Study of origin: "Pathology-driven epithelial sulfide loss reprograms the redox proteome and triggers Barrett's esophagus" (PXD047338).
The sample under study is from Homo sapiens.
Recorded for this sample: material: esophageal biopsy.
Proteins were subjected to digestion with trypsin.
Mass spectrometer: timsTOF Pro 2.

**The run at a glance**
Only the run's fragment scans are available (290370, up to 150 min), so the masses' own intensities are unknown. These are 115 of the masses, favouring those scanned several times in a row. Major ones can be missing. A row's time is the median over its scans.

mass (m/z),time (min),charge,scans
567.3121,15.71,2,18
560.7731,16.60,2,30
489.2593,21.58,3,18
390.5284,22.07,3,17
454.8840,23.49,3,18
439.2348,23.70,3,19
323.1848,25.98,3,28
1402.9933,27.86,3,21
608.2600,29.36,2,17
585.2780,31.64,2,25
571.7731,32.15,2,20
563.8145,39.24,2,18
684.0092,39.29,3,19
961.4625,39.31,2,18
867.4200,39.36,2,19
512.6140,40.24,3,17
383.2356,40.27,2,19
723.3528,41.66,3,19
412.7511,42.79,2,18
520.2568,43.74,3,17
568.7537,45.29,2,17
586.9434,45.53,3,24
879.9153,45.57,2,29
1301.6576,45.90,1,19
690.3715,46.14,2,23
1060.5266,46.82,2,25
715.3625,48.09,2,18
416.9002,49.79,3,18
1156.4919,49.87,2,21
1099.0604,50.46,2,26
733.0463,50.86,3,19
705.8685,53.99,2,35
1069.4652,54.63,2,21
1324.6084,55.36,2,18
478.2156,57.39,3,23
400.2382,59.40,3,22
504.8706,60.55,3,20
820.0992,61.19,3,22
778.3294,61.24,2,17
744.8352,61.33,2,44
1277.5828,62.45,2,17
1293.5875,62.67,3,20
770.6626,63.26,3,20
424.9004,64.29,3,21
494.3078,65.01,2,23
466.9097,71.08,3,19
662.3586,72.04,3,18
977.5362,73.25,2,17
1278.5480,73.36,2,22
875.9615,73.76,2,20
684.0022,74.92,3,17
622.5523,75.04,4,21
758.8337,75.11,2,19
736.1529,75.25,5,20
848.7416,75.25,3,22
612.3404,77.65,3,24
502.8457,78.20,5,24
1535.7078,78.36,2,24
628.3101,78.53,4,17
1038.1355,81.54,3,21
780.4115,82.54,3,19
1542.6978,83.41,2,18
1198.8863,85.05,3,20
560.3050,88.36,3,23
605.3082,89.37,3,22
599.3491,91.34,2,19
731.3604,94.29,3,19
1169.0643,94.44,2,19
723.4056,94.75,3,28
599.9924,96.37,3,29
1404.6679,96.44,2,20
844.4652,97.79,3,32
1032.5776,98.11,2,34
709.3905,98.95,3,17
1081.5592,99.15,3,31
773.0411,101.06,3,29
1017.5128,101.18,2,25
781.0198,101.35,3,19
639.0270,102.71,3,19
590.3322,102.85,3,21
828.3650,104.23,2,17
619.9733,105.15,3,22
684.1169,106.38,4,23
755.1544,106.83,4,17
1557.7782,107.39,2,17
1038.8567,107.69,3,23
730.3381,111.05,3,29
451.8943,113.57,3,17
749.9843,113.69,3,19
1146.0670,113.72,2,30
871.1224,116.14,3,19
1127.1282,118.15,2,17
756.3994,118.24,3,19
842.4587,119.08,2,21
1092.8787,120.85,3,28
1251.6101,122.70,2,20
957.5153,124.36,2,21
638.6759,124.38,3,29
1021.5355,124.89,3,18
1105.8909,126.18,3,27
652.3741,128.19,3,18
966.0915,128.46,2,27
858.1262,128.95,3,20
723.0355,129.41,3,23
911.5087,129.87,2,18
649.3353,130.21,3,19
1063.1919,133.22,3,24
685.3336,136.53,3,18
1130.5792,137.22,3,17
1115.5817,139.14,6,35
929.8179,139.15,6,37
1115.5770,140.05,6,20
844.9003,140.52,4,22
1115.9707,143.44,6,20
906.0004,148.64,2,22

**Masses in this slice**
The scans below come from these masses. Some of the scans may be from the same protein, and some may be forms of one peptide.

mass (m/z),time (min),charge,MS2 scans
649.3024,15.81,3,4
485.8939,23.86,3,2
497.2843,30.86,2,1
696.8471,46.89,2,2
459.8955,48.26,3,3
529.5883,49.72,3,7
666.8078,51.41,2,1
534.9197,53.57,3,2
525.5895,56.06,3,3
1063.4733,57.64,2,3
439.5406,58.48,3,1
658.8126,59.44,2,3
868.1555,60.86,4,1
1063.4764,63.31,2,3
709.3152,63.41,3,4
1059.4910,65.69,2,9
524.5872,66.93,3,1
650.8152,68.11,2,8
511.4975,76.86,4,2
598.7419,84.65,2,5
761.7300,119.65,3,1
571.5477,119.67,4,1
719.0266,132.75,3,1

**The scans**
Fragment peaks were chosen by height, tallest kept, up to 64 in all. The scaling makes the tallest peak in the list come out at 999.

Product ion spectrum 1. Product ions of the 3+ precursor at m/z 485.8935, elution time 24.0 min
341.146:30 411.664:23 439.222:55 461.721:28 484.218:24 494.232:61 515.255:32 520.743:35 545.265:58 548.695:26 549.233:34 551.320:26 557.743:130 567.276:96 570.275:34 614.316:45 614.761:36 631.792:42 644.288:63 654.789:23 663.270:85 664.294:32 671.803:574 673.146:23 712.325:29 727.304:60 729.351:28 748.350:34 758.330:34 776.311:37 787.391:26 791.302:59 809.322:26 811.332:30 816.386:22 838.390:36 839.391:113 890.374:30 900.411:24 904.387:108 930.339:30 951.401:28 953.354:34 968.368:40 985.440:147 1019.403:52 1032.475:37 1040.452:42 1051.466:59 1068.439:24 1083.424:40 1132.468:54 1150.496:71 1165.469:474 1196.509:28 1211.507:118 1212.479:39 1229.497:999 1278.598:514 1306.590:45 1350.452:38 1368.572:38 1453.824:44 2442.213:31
Call: ILN[Deamidated]EM[Oxidation]RDQYEK, very high
Peak assignments: y3 (439.222), y4 (567.276), y6 (838.390), y7 (985.440), y8(2+) (557.743), y9 (1229.497), y10(2+) (671.803), y5-18 (664.294), y7-18(2+) (484.218), y8-17(2+) (549.233), y9-18 (1211.507), y9-17 (1212.479), y10-64 (1278.598)

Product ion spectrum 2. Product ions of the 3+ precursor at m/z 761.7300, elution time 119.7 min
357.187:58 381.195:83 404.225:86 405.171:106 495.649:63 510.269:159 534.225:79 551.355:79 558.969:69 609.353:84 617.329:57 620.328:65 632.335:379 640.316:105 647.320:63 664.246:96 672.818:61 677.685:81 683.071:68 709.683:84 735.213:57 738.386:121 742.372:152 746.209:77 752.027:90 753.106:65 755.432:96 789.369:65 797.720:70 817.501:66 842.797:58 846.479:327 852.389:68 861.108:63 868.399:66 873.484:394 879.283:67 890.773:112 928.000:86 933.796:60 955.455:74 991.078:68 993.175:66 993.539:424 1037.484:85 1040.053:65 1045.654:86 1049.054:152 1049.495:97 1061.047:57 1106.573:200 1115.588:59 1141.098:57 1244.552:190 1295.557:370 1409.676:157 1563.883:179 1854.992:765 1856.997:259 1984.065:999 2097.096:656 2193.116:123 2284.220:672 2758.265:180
Call: ADLEM[Dioxidation]QIESLKEELAYLKK, low
Peak assignments: y4 (551.355), y13 (1563.883), y14(2+) (846.479), y15 (1854.992), y15(2+) (928.000), y16 (1984.065), y17 (2097.096), y17(2+) (1049.054), y18(2+) (1106.573), y10-17(2+) (609.353), y17-18(2+) (1040.053), int(LEM[Dioxidation]Q) (534.225)

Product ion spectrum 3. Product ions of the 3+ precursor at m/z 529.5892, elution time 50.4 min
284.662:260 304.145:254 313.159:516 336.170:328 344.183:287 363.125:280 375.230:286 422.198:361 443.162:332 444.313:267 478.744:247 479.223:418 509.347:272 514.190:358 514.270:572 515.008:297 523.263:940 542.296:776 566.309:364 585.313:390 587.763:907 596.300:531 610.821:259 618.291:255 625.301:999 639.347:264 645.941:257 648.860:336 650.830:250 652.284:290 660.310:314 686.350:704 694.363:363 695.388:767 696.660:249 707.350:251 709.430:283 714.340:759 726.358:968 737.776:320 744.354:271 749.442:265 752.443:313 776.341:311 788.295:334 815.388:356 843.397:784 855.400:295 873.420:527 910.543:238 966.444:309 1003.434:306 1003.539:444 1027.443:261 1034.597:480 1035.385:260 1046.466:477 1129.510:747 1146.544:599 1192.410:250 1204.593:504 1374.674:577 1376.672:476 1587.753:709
Call: NRKDAEEW[Oxidation]FFTK, low
Peak assignments: y4 (542.296), y6 (873.420), b4 (514.270), b5 (585.313), b6 (714.340), b7 (843.397), b7(2+) (422.198), y5-18 (726.358), y6-18 (855.400), b8-18 (1027.443), b9-18(2+) (587.763)

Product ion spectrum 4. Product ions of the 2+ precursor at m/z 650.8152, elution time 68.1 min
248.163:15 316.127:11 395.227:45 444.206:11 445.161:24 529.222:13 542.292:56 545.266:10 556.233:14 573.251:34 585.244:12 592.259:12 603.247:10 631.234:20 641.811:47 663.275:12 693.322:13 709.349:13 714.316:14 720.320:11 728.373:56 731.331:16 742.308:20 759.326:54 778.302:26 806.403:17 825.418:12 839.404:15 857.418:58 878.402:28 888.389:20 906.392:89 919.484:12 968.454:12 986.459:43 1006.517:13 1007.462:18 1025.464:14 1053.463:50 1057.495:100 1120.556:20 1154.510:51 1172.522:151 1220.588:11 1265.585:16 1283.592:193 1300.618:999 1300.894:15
Call: KDAEEWFFTK, very high
Peak assignments: y2 (248.163), y3 (395.227), y4 (542.292), y5 (728.373), y6 (857.418), y7 (986.459), y8 (1057.495), y9 (1172.522), b4 (444.206), b5 (573.251), b6 (759.326), b7 (906.392), b8 (1053.463), b9 (1154.510), y6-18 (839.404), y7-18 (968.454), b6-17 (742.308), b7-18 (888.389), a6 (731.331), a7 (878.402), a8 (1025.464), parent-18(2+) (641.811), parent (1300.618)

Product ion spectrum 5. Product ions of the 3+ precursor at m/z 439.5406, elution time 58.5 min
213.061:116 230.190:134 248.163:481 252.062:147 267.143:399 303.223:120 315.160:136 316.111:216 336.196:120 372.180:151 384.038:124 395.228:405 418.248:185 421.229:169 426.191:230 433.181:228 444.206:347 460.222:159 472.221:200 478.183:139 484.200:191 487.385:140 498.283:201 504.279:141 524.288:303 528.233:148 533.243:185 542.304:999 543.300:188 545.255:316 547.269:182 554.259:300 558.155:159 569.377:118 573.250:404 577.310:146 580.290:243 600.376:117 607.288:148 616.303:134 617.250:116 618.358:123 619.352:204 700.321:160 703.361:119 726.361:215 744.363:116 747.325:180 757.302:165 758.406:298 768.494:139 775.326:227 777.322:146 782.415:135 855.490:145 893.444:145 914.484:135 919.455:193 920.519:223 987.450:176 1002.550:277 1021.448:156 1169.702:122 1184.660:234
Relative to scan 4, the neutral mass is about 15.98 Da heavier. Shared peaks include that scan's b4, b5, y2, y3 and y4. Moved by the same mass: that scan's b6 to 775.326, y5 to 744.363.
Call: KDAEEW[Oxidation]FFTK, high
Peak assignments: y2 (248.163), y3 (395.228), y4 (542.304), y5 (744.363), b3 (315.160), b4 (444.206), b5 (573.250), b6 (775.326), y4-18 (524.288), y5-18 (726.361), b4-18 (426.191), b6-18 (757.302), a5 (545.255), a6 (747.325), int(DAE) (316.111)

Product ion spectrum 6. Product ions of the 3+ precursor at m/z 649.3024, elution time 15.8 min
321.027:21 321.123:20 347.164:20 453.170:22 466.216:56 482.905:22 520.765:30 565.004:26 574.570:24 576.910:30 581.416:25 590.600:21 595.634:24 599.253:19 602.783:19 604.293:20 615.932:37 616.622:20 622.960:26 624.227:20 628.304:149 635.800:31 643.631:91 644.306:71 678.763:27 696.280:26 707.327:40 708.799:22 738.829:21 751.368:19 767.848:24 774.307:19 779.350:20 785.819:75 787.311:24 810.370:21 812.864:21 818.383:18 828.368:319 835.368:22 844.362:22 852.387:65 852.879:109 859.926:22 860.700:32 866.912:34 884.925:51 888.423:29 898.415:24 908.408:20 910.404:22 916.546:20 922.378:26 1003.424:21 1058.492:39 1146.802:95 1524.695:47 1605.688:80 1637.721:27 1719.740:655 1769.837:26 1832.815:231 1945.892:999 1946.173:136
Call: unknown

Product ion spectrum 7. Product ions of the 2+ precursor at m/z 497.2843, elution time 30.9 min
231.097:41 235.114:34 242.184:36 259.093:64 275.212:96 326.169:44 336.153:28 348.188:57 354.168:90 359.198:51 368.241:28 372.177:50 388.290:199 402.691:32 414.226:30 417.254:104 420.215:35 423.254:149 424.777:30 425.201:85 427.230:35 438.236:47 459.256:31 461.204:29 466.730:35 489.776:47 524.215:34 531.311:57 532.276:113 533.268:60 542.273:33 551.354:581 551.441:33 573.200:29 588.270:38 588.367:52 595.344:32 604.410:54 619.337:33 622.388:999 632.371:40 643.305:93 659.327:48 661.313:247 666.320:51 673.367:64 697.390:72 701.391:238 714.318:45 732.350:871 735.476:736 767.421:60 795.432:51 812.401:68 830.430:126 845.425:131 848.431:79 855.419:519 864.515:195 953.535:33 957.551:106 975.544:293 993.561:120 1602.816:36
Call: EELAYLKK, very high
Peak assignments: y2 (275.212), y3 (388.290), y4 (551.354), y5 (622.388), y6 (735.476), y6(2+) (368.241), y7 (864.515), b2 (259.093), b3 (372.177), b3-18 (354.168), b4-18 (425.201), b5-18 (588.270), b7-17 (830.430), a2 (231.097), parent (993.561), int(LK) (242.184), int(LAY) (348.188)

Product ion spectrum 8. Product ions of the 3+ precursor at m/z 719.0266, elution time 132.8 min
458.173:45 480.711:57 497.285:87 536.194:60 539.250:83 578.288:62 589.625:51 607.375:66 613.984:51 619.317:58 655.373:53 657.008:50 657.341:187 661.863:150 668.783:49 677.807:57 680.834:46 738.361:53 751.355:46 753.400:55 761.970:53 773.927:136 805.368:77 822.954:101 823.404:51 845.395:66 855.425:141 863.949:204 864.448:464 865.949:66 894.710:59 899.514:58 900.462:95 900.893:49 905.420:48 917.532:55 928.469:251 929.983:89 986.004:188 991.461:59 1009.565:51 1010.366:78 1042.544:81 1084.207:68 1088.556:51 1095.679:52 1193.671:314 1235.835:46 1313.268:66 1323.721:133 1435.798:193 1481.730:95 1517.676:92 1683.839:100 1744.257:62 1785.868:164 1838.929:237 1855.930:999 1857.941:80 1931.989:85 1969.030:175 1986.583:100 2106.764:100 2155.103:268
Call: ADLEM[Dioxidation]QIESLKEELAYLK, high
Peak assignments: y5 (607.375), y8(2+) (497.285), y10 (1193.671), y11(2+) (661.863), y12 (1435.798), y14(2+) (863.949), y15 (1855.930), y15(2+) (928.469), y15(3+) (619.317), y16 (1969.030), y16(3+) (657.008), y13-17(2+) (773.927), y14-17(2+) (855.425), y15-17 (1838.929)

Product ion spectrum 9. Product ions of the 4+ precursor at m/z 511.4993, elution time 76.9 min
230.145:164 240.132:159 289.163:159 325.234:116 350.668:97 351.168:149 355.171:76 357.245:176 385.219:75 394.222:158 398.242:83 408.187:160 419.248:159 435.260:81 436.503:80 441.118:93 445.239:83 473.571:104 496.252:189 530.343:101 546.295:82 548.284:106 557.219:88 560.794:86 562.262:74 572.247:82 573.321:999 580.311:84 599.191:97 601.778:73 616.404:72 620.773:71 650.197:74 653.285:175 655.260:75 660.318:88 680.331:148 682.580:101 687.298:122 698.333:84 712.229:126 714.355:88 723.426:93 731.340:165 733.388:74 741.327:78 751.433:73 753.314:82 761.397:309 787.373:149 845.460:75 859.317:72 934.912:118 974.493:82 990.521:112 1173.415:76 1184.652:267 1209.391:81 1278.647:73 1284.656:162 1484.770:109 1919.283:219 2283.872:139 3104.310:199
Call: KDAEEWFFTKTEELNR, high
Peak assignments: y2 (289.163), y7(2+) (445.239), y8 (990.521), y10 (1284.656), y3-17 (385.219), b6-18 (741.327)

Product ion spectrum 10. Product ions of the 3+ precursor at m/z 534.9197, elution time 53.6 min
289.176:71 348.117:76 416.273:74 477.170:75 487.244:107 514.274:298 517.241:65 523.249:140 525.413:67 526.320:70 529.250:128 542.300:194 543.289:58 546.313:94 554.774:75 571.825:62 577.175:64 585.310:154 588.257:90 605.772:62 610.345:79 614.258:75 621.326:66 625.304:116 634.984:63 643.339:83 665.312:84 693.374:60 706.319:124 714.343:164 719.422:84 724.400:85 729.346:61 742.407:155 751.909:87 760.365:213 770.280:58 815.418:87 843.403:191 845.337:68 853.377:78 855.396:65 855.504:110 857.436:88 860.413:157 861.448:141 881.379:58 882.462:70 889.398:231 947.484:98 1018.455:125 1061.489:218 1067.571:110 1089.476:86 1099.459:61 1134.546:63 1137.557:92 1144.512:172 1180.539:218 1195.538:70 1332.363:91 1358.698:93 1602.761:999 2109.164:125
Call: NRKDAEEW[Dioxidation]FFTK, low
Peak assignments: y4 (542.300), y5 (760.365), y6 (889.398), y7 (1018.455), y8 (1089.476), b4 (514.274), b5 (585.310), b6 (714.343), b7 (843.403), parent-17(3+) (529.250), parent (1602.761), int(W[Dioxidation]FFT) (614.258)

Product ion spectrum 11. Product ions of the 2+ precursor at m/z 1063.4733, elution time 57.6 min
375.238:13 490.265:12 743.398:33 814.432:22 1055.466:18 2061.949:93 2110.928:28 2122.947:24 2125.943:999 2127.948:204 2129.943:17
Call: GQVGGDVNVEM[Oxidation]DAAPGVDLSR with an aluminium ion in place of three protons (+23.958 Da); the site is not settled, low
Peak assignments: y3 (375.238), y4 (490.265), y7 (743.398), y8 (814.432), parent (2125.943)

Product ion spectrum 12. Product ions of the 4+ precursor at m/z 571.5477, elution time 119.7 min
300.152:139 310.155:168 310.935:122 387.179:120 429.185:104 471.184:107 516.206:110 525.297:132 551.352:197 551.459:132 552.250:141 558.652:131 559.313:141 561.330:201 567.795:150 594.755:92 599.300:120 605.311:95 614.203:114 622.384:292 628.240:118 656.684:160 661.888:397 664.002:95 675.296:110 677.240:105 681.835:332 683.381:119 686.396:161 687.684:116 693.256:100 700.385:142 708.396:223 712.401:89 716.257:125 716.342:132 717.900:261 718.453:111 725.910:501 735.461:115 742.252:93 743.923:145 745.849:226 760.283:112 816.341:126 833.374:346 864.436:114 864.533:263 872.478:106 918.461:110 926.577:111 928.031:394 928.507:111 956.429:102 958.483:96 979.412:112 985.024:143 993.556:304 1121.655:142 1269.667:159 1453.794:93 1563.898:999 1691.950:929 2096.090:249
Against scan 8, the neutral mass is about 128.10 Da heavier. Shifted by that mass, divided by the ion's charge: scan 8's y8(2+) to 561.330 (y9(2+) here), y11(2+) to 725.910 (y12(2+) here), y12 to 1563.898 (y13 here).
Call: ADLEM[Dioxidation]QIESLKEELAYLKK, high
Peak assignments: y4 (551.352), y5 (622.384), y8 (993.556), y9 (1121.655), y9(2+) (561.330), y12(2+) (725.910), y13 (1563.898), y14 (1691.950), b3 (300.152), b7 (833.374), y6-17 (718.453), b7-17 (816.341)

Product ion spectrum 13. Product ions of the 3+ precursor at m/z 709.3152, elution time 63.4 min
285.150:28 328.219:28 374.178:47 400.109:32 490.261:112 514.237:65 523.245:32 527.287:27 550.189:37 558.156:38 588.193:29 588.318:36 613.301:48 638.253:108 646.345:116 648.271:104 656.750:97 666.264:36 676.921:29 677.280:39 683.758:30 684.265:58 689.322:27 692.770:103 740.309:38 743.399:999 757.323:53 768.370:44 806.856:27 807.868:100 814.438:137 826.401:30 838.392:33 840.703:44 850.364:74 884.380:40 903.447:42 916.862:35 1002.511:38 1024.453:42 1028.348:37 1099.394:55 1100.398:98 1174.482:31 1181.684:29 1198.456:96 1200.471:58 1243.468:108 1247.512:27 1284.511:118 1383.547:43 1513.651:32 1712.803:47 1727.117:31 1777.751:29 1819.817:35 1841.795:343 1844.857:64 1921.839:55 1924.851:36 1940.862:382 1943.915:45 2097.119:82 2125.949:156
Call: GQVGGDVNVEM[Oxidation]DAAPGVDLSR + an aluminium ion in place of three protons (+23.958 Da) (site open), high
Peak assignments: y4 (490.261), y6 (646.345), y7 (743.399), y8 (814.438), y10 (1024.453), y14 (1513.651), y14(2+) (757.323), y15(2+) (806.856), y18 (1841.795), y19 (1940.862), b7 (613.301), b9 (826.401), b14 (1383.547), y17-17(2+) (884.380)

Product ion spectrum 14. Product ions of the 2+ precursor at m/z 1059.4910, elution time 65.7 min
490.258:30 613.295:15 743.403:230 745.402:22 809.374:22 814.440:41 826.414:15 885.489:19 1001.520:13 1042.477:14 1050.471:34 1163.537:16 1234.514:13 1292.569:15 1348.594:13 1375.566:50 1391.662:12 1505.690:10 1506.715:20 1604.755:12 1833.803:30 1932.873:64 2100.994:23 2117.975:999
Against scan 13, the neutral mass is about 7.96 Da lighter. Recurring here: scan 13's b7, b9, y4, y7 and y8. Shifted by that mass: scan 13's b14 to 1375.566, y14 to 1505.690, y18 to 1833.803, y19 to 1932.873.
Call: GQVGGDVNVEM[Dioxidation]DAAPGVDLSR, high
Peak assignments: y4 (490.258), y7 (743.403), y8 (814.440), y9 (885.489), y11 (1163.537), y12 (1292.569), y13 (1391.662), y14 (1505.690), y15 (1604.755), y18 (1833.803), y19 (1932.873), b7 (613.295), b9 (826.414), b14 (1375.566), b9-17 (809.374), parent-18(2+) (1050.471), parent (2117.975)

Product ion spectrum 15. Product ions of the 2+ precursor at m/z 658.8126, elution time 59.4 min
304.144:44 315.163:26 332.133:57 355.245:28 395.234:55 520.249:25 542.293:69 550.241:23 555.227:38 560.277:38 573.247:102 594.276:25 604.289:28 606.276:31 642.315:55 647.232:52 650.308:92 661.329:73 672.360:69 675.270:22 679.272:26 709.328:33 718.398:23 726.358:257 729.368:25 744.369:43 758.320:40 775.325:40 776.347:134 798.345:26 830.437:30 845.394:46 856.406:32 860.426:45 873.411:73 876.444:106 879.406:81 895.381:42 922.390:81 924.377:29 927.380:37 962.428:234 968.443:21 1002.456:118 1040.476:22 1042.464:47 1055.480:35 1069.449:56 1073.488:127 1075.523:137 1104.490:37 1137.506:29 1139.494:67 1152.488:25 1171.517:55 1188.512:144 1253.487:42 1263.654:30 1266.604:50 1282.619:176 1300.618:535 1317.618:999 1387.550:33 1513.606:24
The same neutral mass as scan 5, in a different charge state. Recurring here: scan 5's b3, b5, b6, y3, y4 and y5.
Call: KDAEEW[Oxidation]FFTK, high
Peak assignments: y3 (395.234), y4 (542.293), y5 (744.369), y6 (873.411), y7 (1002.456), y8 (1073.488), y9 (1188.512), b3 (315.163), b5 (573.247), b6 (775.325), b7 (922.390), b8 (1069.449), y5-18 (726.358), y8-18 (1055.480), b9-18 (1152.488)

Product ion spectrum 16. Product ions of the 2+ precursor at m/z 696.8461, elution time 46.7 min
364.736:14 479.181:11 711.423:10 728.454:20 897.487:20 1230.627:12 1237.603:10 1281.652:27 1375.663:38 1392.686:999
Call: M[Dioxidation]SVEADINGLRR, low
Peak assignments: y6 (728.454), y6(2+) (364.736), b4 (479.181), y6-17 (711.423), y8-17 (897.487), parent (1392.686)

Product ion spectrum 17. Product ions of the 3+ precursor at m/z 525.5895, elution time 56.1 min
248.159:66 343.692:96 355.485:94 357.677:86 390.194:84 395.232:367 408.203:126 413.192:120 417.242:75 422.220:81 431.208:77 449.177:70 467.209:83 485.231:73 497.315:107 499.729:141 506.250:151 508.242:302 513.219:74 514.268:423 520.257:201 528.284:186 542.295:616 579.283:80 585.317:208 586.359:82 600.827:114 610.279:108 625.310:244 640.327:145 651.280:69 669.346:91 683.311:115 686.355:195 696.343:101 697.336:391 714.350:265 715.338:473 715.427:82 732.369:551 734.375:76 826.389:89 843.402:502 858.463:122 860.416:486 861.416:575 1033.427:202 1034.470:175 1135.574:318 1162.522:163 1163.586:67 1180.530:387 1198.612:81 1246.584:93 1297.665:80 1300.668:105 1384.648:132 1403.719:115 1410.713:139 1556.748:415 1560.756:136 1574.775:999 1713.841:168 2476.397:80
Compared with scan 4, this peptide measures about 274.13 Da heavier. Recurring here: that scan's y2, y3 and y4. Moved by the same mass: scan 4's b7 to 1180.530 (b9 here).
Call: NRKDAEEW[Trp->Kynurenin]FFTK, high
Peak assignments: y2 (248.159), y3 (395.232), y4 (542.295), y5 (732.369), y6 (861.416), y6(2+) (431.208), b4 (514.268), b5 (585.317), b6 (714.350), b6(2+) (357.677), b7 (843.402), b9 (1180.530), y5-17 (715.338), b6-18 (696.343), b6-17 (697.336), b7-18(2+) (413.192), b8-18(2+) (508.242), b9-18 (1162.522), a6 (686.355)

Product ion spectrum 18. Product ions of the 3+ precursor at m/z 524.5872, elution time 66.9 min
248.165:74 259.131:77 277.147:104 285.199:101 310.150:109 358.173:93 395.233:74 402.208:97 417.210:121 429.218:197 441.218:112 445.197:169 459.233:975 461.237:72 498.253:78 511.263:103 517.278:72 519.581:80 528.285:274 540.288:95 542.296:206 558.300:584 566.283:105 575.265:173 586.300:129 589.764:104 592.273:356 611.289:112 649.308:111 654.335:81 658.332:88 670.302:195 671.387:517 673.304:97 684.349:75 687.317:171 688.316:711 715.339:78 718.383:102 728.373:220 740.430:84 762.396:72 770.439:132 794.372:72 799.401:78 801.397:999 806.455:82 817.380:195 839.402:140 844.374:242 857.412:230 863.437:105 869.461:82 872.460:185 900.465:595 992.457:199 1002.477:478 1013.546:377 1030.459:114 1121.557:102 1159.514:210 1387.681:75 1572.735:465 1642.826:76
Relative to scan 17, this peptide measures about 3.01 Da lighter. Shared peaks include scan 17's y2, y3 and y4.
Call: N[Deamidated]RKDAEEWFFTK, moderate or NR[Deamidated]KDAEEWFFTK, very low
The doubt is over which residue is modified.
Peak assignments (top candidate): y2 (248.165), y3 (395.233), y4 (542.296), y5 (728.373), y6 (857.412), y6(2+) (429.218), b5 (586.300), b6 (715.339), b6(2+) (358.173), b7 (844.374), b8 (1030.459), y6-18 (839.402), b9-18 (1159.514), a5 (558.300)

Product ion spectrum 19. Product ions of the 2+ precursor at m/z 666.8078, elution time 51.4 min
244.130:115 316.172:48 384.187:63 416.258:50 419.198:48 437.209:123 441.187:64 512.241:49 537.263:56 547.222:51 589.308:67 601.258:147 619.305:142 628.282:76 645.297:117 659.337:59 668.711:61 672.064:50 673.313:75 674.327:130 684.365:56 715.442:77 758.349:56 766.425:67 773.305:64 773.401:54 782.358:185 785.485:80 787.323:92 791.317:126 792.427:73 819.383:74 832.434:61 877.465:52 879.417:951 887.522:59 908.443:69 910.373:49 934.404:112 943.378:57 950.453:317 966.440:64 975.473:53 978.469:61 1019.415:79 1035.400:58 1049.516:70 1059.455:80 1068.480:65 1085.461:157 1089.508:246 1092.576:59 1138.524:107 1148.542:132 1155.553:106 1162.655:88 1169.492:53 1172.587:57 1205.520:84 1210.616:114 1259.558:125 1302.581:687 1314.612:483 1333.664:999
Call: unidentified

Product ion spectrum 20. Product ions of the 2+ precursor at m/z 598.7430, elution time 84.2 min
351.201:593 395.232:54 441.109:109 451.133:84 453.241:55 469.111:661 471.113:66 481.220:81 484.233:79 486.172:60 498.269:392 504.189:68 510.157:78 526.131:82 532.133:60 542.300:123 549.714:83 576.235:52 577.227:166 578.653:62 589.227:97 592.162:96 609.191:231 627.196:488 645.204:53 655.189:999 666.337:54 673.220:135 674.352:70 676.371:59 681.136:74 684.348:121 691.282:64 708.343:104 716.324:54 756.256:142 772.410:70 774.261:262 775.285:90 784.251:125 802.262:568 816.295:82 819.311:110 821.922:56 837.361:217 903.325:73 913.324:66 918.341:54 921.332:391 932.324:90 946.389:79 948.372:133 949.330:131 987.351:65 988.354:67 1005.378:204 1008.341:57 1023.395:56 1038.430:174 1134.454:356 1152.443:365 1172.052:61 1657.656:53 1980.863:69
Compared with scan 4, the neutral mass is about 104.14 Da lighter. The peaks in common include that scan's y3 and y4. Moved by the same mass: that scan's b5 to 469.111 (b4 here), b6 to 655.189 (b5 here), b7 to 802.262 (b6 here), b8 to 949.330 (b7 here).
Call: DAEEWFFTK + an aluminium ion in place of three protons (+23.958 Da) (site open), high
Peak assignments: y3 (395.232), y4 (542.300), b4 (469.111), b5 (655.189), b6 (802.262), b7 (949.330), b6-18 (784.251), a5 (627.196), a7 (921.332), int(WFF) (481.220)

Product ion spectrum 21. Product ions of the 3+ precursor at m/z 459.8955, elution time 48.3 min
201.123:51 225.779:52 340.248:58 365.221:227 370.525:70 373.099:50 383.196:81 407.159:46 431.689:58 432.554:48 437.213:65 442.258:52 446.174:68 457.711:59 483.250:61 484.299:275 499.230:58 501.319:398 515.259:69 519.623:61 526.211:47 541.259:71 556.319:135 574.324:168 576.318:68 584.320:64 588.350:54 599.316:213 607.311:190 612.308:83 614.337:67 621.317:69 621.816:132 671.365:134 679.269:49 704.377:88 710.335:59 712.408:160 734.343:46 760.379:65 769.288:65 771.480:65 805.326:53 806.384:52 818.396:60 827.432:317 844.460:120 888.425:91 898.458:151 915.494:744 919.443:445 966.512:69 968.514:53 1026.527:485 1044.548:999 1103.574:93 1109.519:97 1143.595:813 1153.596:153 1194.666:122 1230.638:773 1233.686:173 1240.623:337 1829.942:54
Call: M[Oxidation]SVEADIN[Deamidated]GLRR, very high
Peak assignments: y4 (501.319), y6(2+) (365.221), y7 (844.460), y8 (915.494), y9 (1044.548), y10 (1143.595), y11 (1230.638), y4-17 (484.299), y5-17 (599.316), y6-17 (712.408), y7-17 (827.432), y8-17 (898.458), y9-18 (1026.527), y11-17(2+) (607.311)

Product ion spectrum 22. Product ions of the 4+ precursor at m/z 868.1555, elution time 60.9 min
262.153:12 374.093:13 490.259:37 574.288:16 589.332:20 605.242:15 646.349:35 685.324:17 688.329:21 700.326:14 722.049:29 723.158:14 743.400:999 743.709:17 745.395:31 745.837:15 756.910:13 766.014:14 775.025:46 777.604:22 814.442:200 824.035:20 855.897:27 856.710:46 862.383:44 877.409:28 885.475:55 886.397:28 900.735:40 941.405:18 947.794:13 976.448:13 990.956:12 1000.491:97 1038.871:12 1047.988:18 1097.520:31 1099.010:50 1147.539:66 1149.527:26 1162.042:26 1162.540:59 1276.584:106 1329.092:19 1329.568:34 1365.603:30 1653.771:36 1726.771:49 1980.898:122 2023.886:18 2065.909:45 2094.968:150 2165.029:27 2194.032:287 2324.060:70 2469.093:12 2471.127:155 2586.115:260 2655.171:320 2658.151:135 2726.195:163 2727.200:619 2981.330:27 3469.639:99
Relative to scan 13, the neutral mass is about 1343.67 Da heavier. Shared peaks include scan 13's y4, y6, y7 and y8. Shifted by that mass: that scan's b14 to 2727.200 (b25 here).
Call: KNHEEEM[Oxidation]NALRGQVGGDVNVEM[Oxidation]DAAPGVDLSR, high
Peak assignments: y2 (262.153), y4 (490.259), y5 (589.332), y6 (646.349), y7 (743.400), y8 (814.442), y9 (885.475), y10 (1000.491), y11 (1147.539), y12 (1276.584), y13(2+) (688.329), b18 (1980.898), b18(2+) (990.956), b19 (2094.968), b19(2+) (1047.988), b20 (2194.032), b20(2+) (1097.520), b21(2+) (1162.042), b21(3+) (775.025), b22(3+) (824.035), b23(3+) (862.383), b25 (2727.200), b21(2+) M+1 (1162.540)

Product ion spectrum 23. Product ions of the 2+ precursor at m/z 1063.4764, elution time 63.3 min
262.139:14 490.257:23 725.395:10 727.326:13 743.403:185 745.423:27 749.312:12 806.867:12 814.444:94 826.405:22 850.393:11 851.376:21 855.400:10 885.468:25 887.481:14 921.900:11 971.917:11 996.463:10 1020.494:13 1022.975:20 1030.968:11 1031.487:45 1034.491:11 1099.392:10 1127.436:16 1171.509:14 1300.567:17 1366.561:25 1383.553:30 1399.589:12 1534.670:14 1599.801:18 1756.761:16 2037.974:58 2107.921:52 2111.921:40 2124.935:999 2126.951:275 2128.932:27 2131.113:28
Call: GQVGGDVNVEM[Oxidation]DAAPGVDLSR with an aluminium ion in place of three protons (+23.958 Da) (unlocalised), low
Peak assignments: y4 (490.257), y7 (743.403), y8 (814.444), y9 (885.468), y11 (1171.509), y12 (1300.567), y13 (1399.589), y15(2+) (806.867), b8 (727.326), b9 (826.405), b14 (1383.553), y7-18 (725.395)

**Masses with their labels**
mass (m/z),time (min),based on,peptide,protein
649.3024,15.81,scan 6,unassigned,-
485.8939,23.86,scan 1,ILN[Deamidated]EM[Oxidation]RDQYEK,"KRT14 (or a close relative), a contaminant"
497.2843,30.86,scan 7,EELAYLKK,"KRT14 (or a close relative), a contaminant"
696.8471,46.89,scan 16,M[Dioxidation]SVEADINGLRR (only a guess),"KRT14 (or a close relative), a contaminant, if the peptide is right"
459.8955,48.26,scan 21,M[Oxidation]SVEADIN[Deamidated]GLRR,"KRT14 (or a close relative), a contaminant"
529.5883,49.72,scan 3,NRKDAEEW[Oxidation]FFTK (only a guess),"KRT14 (or a close relative), a contaminant, if the peptide is right"
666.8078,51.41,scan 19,unassigned,-
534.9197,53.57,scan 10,NRKDAEEW[Dioxidation]FFTK (only a guess),"KRT14 (or a close relative), a contaminant, if the peptide is right"
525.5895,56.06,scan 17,NRKDAEEW[Trp->Kynurenin]FFTK,"KRT14 (or a close relative), a contaminant"
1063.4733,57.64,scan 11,GQVGGDVNVEM[Oxidation]DAAPGVDLSR + an aluminium ion in place of three protons (+23.958 Da) (site open) (only a guess),"KRT14 (or a close relative), a contaminant, if the peptide is right"
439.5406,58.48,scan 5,KDAEEW[Oxidation]FFTK,"KRT14 (or a close relative), a contaminant"
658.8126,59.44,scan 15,KDAEEW[Oxidation]FFTK,"KRT14 (or a close relative), a contaminant"
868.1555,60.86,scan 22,KNHEEEM[Oxidation]NALRGQVGGDVNVEM[Oxidation]DAAPGVDLSR,"KRT14 (or a close relative), a contaminant"
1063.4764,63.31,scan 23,"GQVGGDVNVEM[Oxidation]DAAPGVDLSR, carrying an aluminium ion in place of three protons (+23.958 Da) at an undetermined site (only a guess)","KRT14 (or a close relative), a contaminant, if the peptide is right"
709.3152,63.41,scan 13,GQVGGDVNVEM[Oxidation]DAAPGVDLSR + an aluminium ion in place of three protons (+23.958 Da) (site open),"KRT14 (or a close relative), a contaminant"
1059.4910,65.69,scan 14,GQVGGDVNVEM[Dioxidation]DAAPGVDLSR,"KRT14 (or a close relative), a contaminant"
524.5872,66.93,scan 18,N[Deamidated]RKDAEEWFFTK (site uncertain),"KRT14 (or a close relative), a contaminant"
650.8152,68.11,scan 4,KDAEEWFFTK,"KRT14 (or a close relative), a contaminant"
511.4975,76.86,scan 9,KDAEEWFFTKTEELNR,"KRT14 (or a close relative), a contaminant"
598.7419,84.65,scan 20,"DAEEWFFTK plus an aluminium ion in place of three protons (+23.958 Da), site not determined","KRT14 (or a close relative), a contaminant"
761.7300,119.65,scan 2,ADLEM[Dioxidation]QIESLKEELAYLKK (only a guess),"KRT14 (or a close relative), a contaminant, if the peptide is right"
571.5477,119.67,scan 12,ADLEM[Dioxidation]QIESLKEELAYLKK,"KRT14 (or a close relative), a contaminant"
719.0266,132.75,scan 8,ADLEM[Dioxidation]QIESLKEELAYLK,"KRT14 (or a close relative), a contaminant"

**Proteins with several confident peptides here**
- Scans 1, 4, 5, 7, 8, 9, 12, 13, 14, 15, 17, 18, 20, 21 and 22: 11 peptides of Keratin, type I cytoskeletal 14 (KRT14, P02533), a common contaminant. These scans cover residues 212-223, 233-293 and 298-315 of its 472 residues. 3 of the peptides could also come from a close relative. Scans 2, 3, 10, 11, 16 and 23 may belong here too.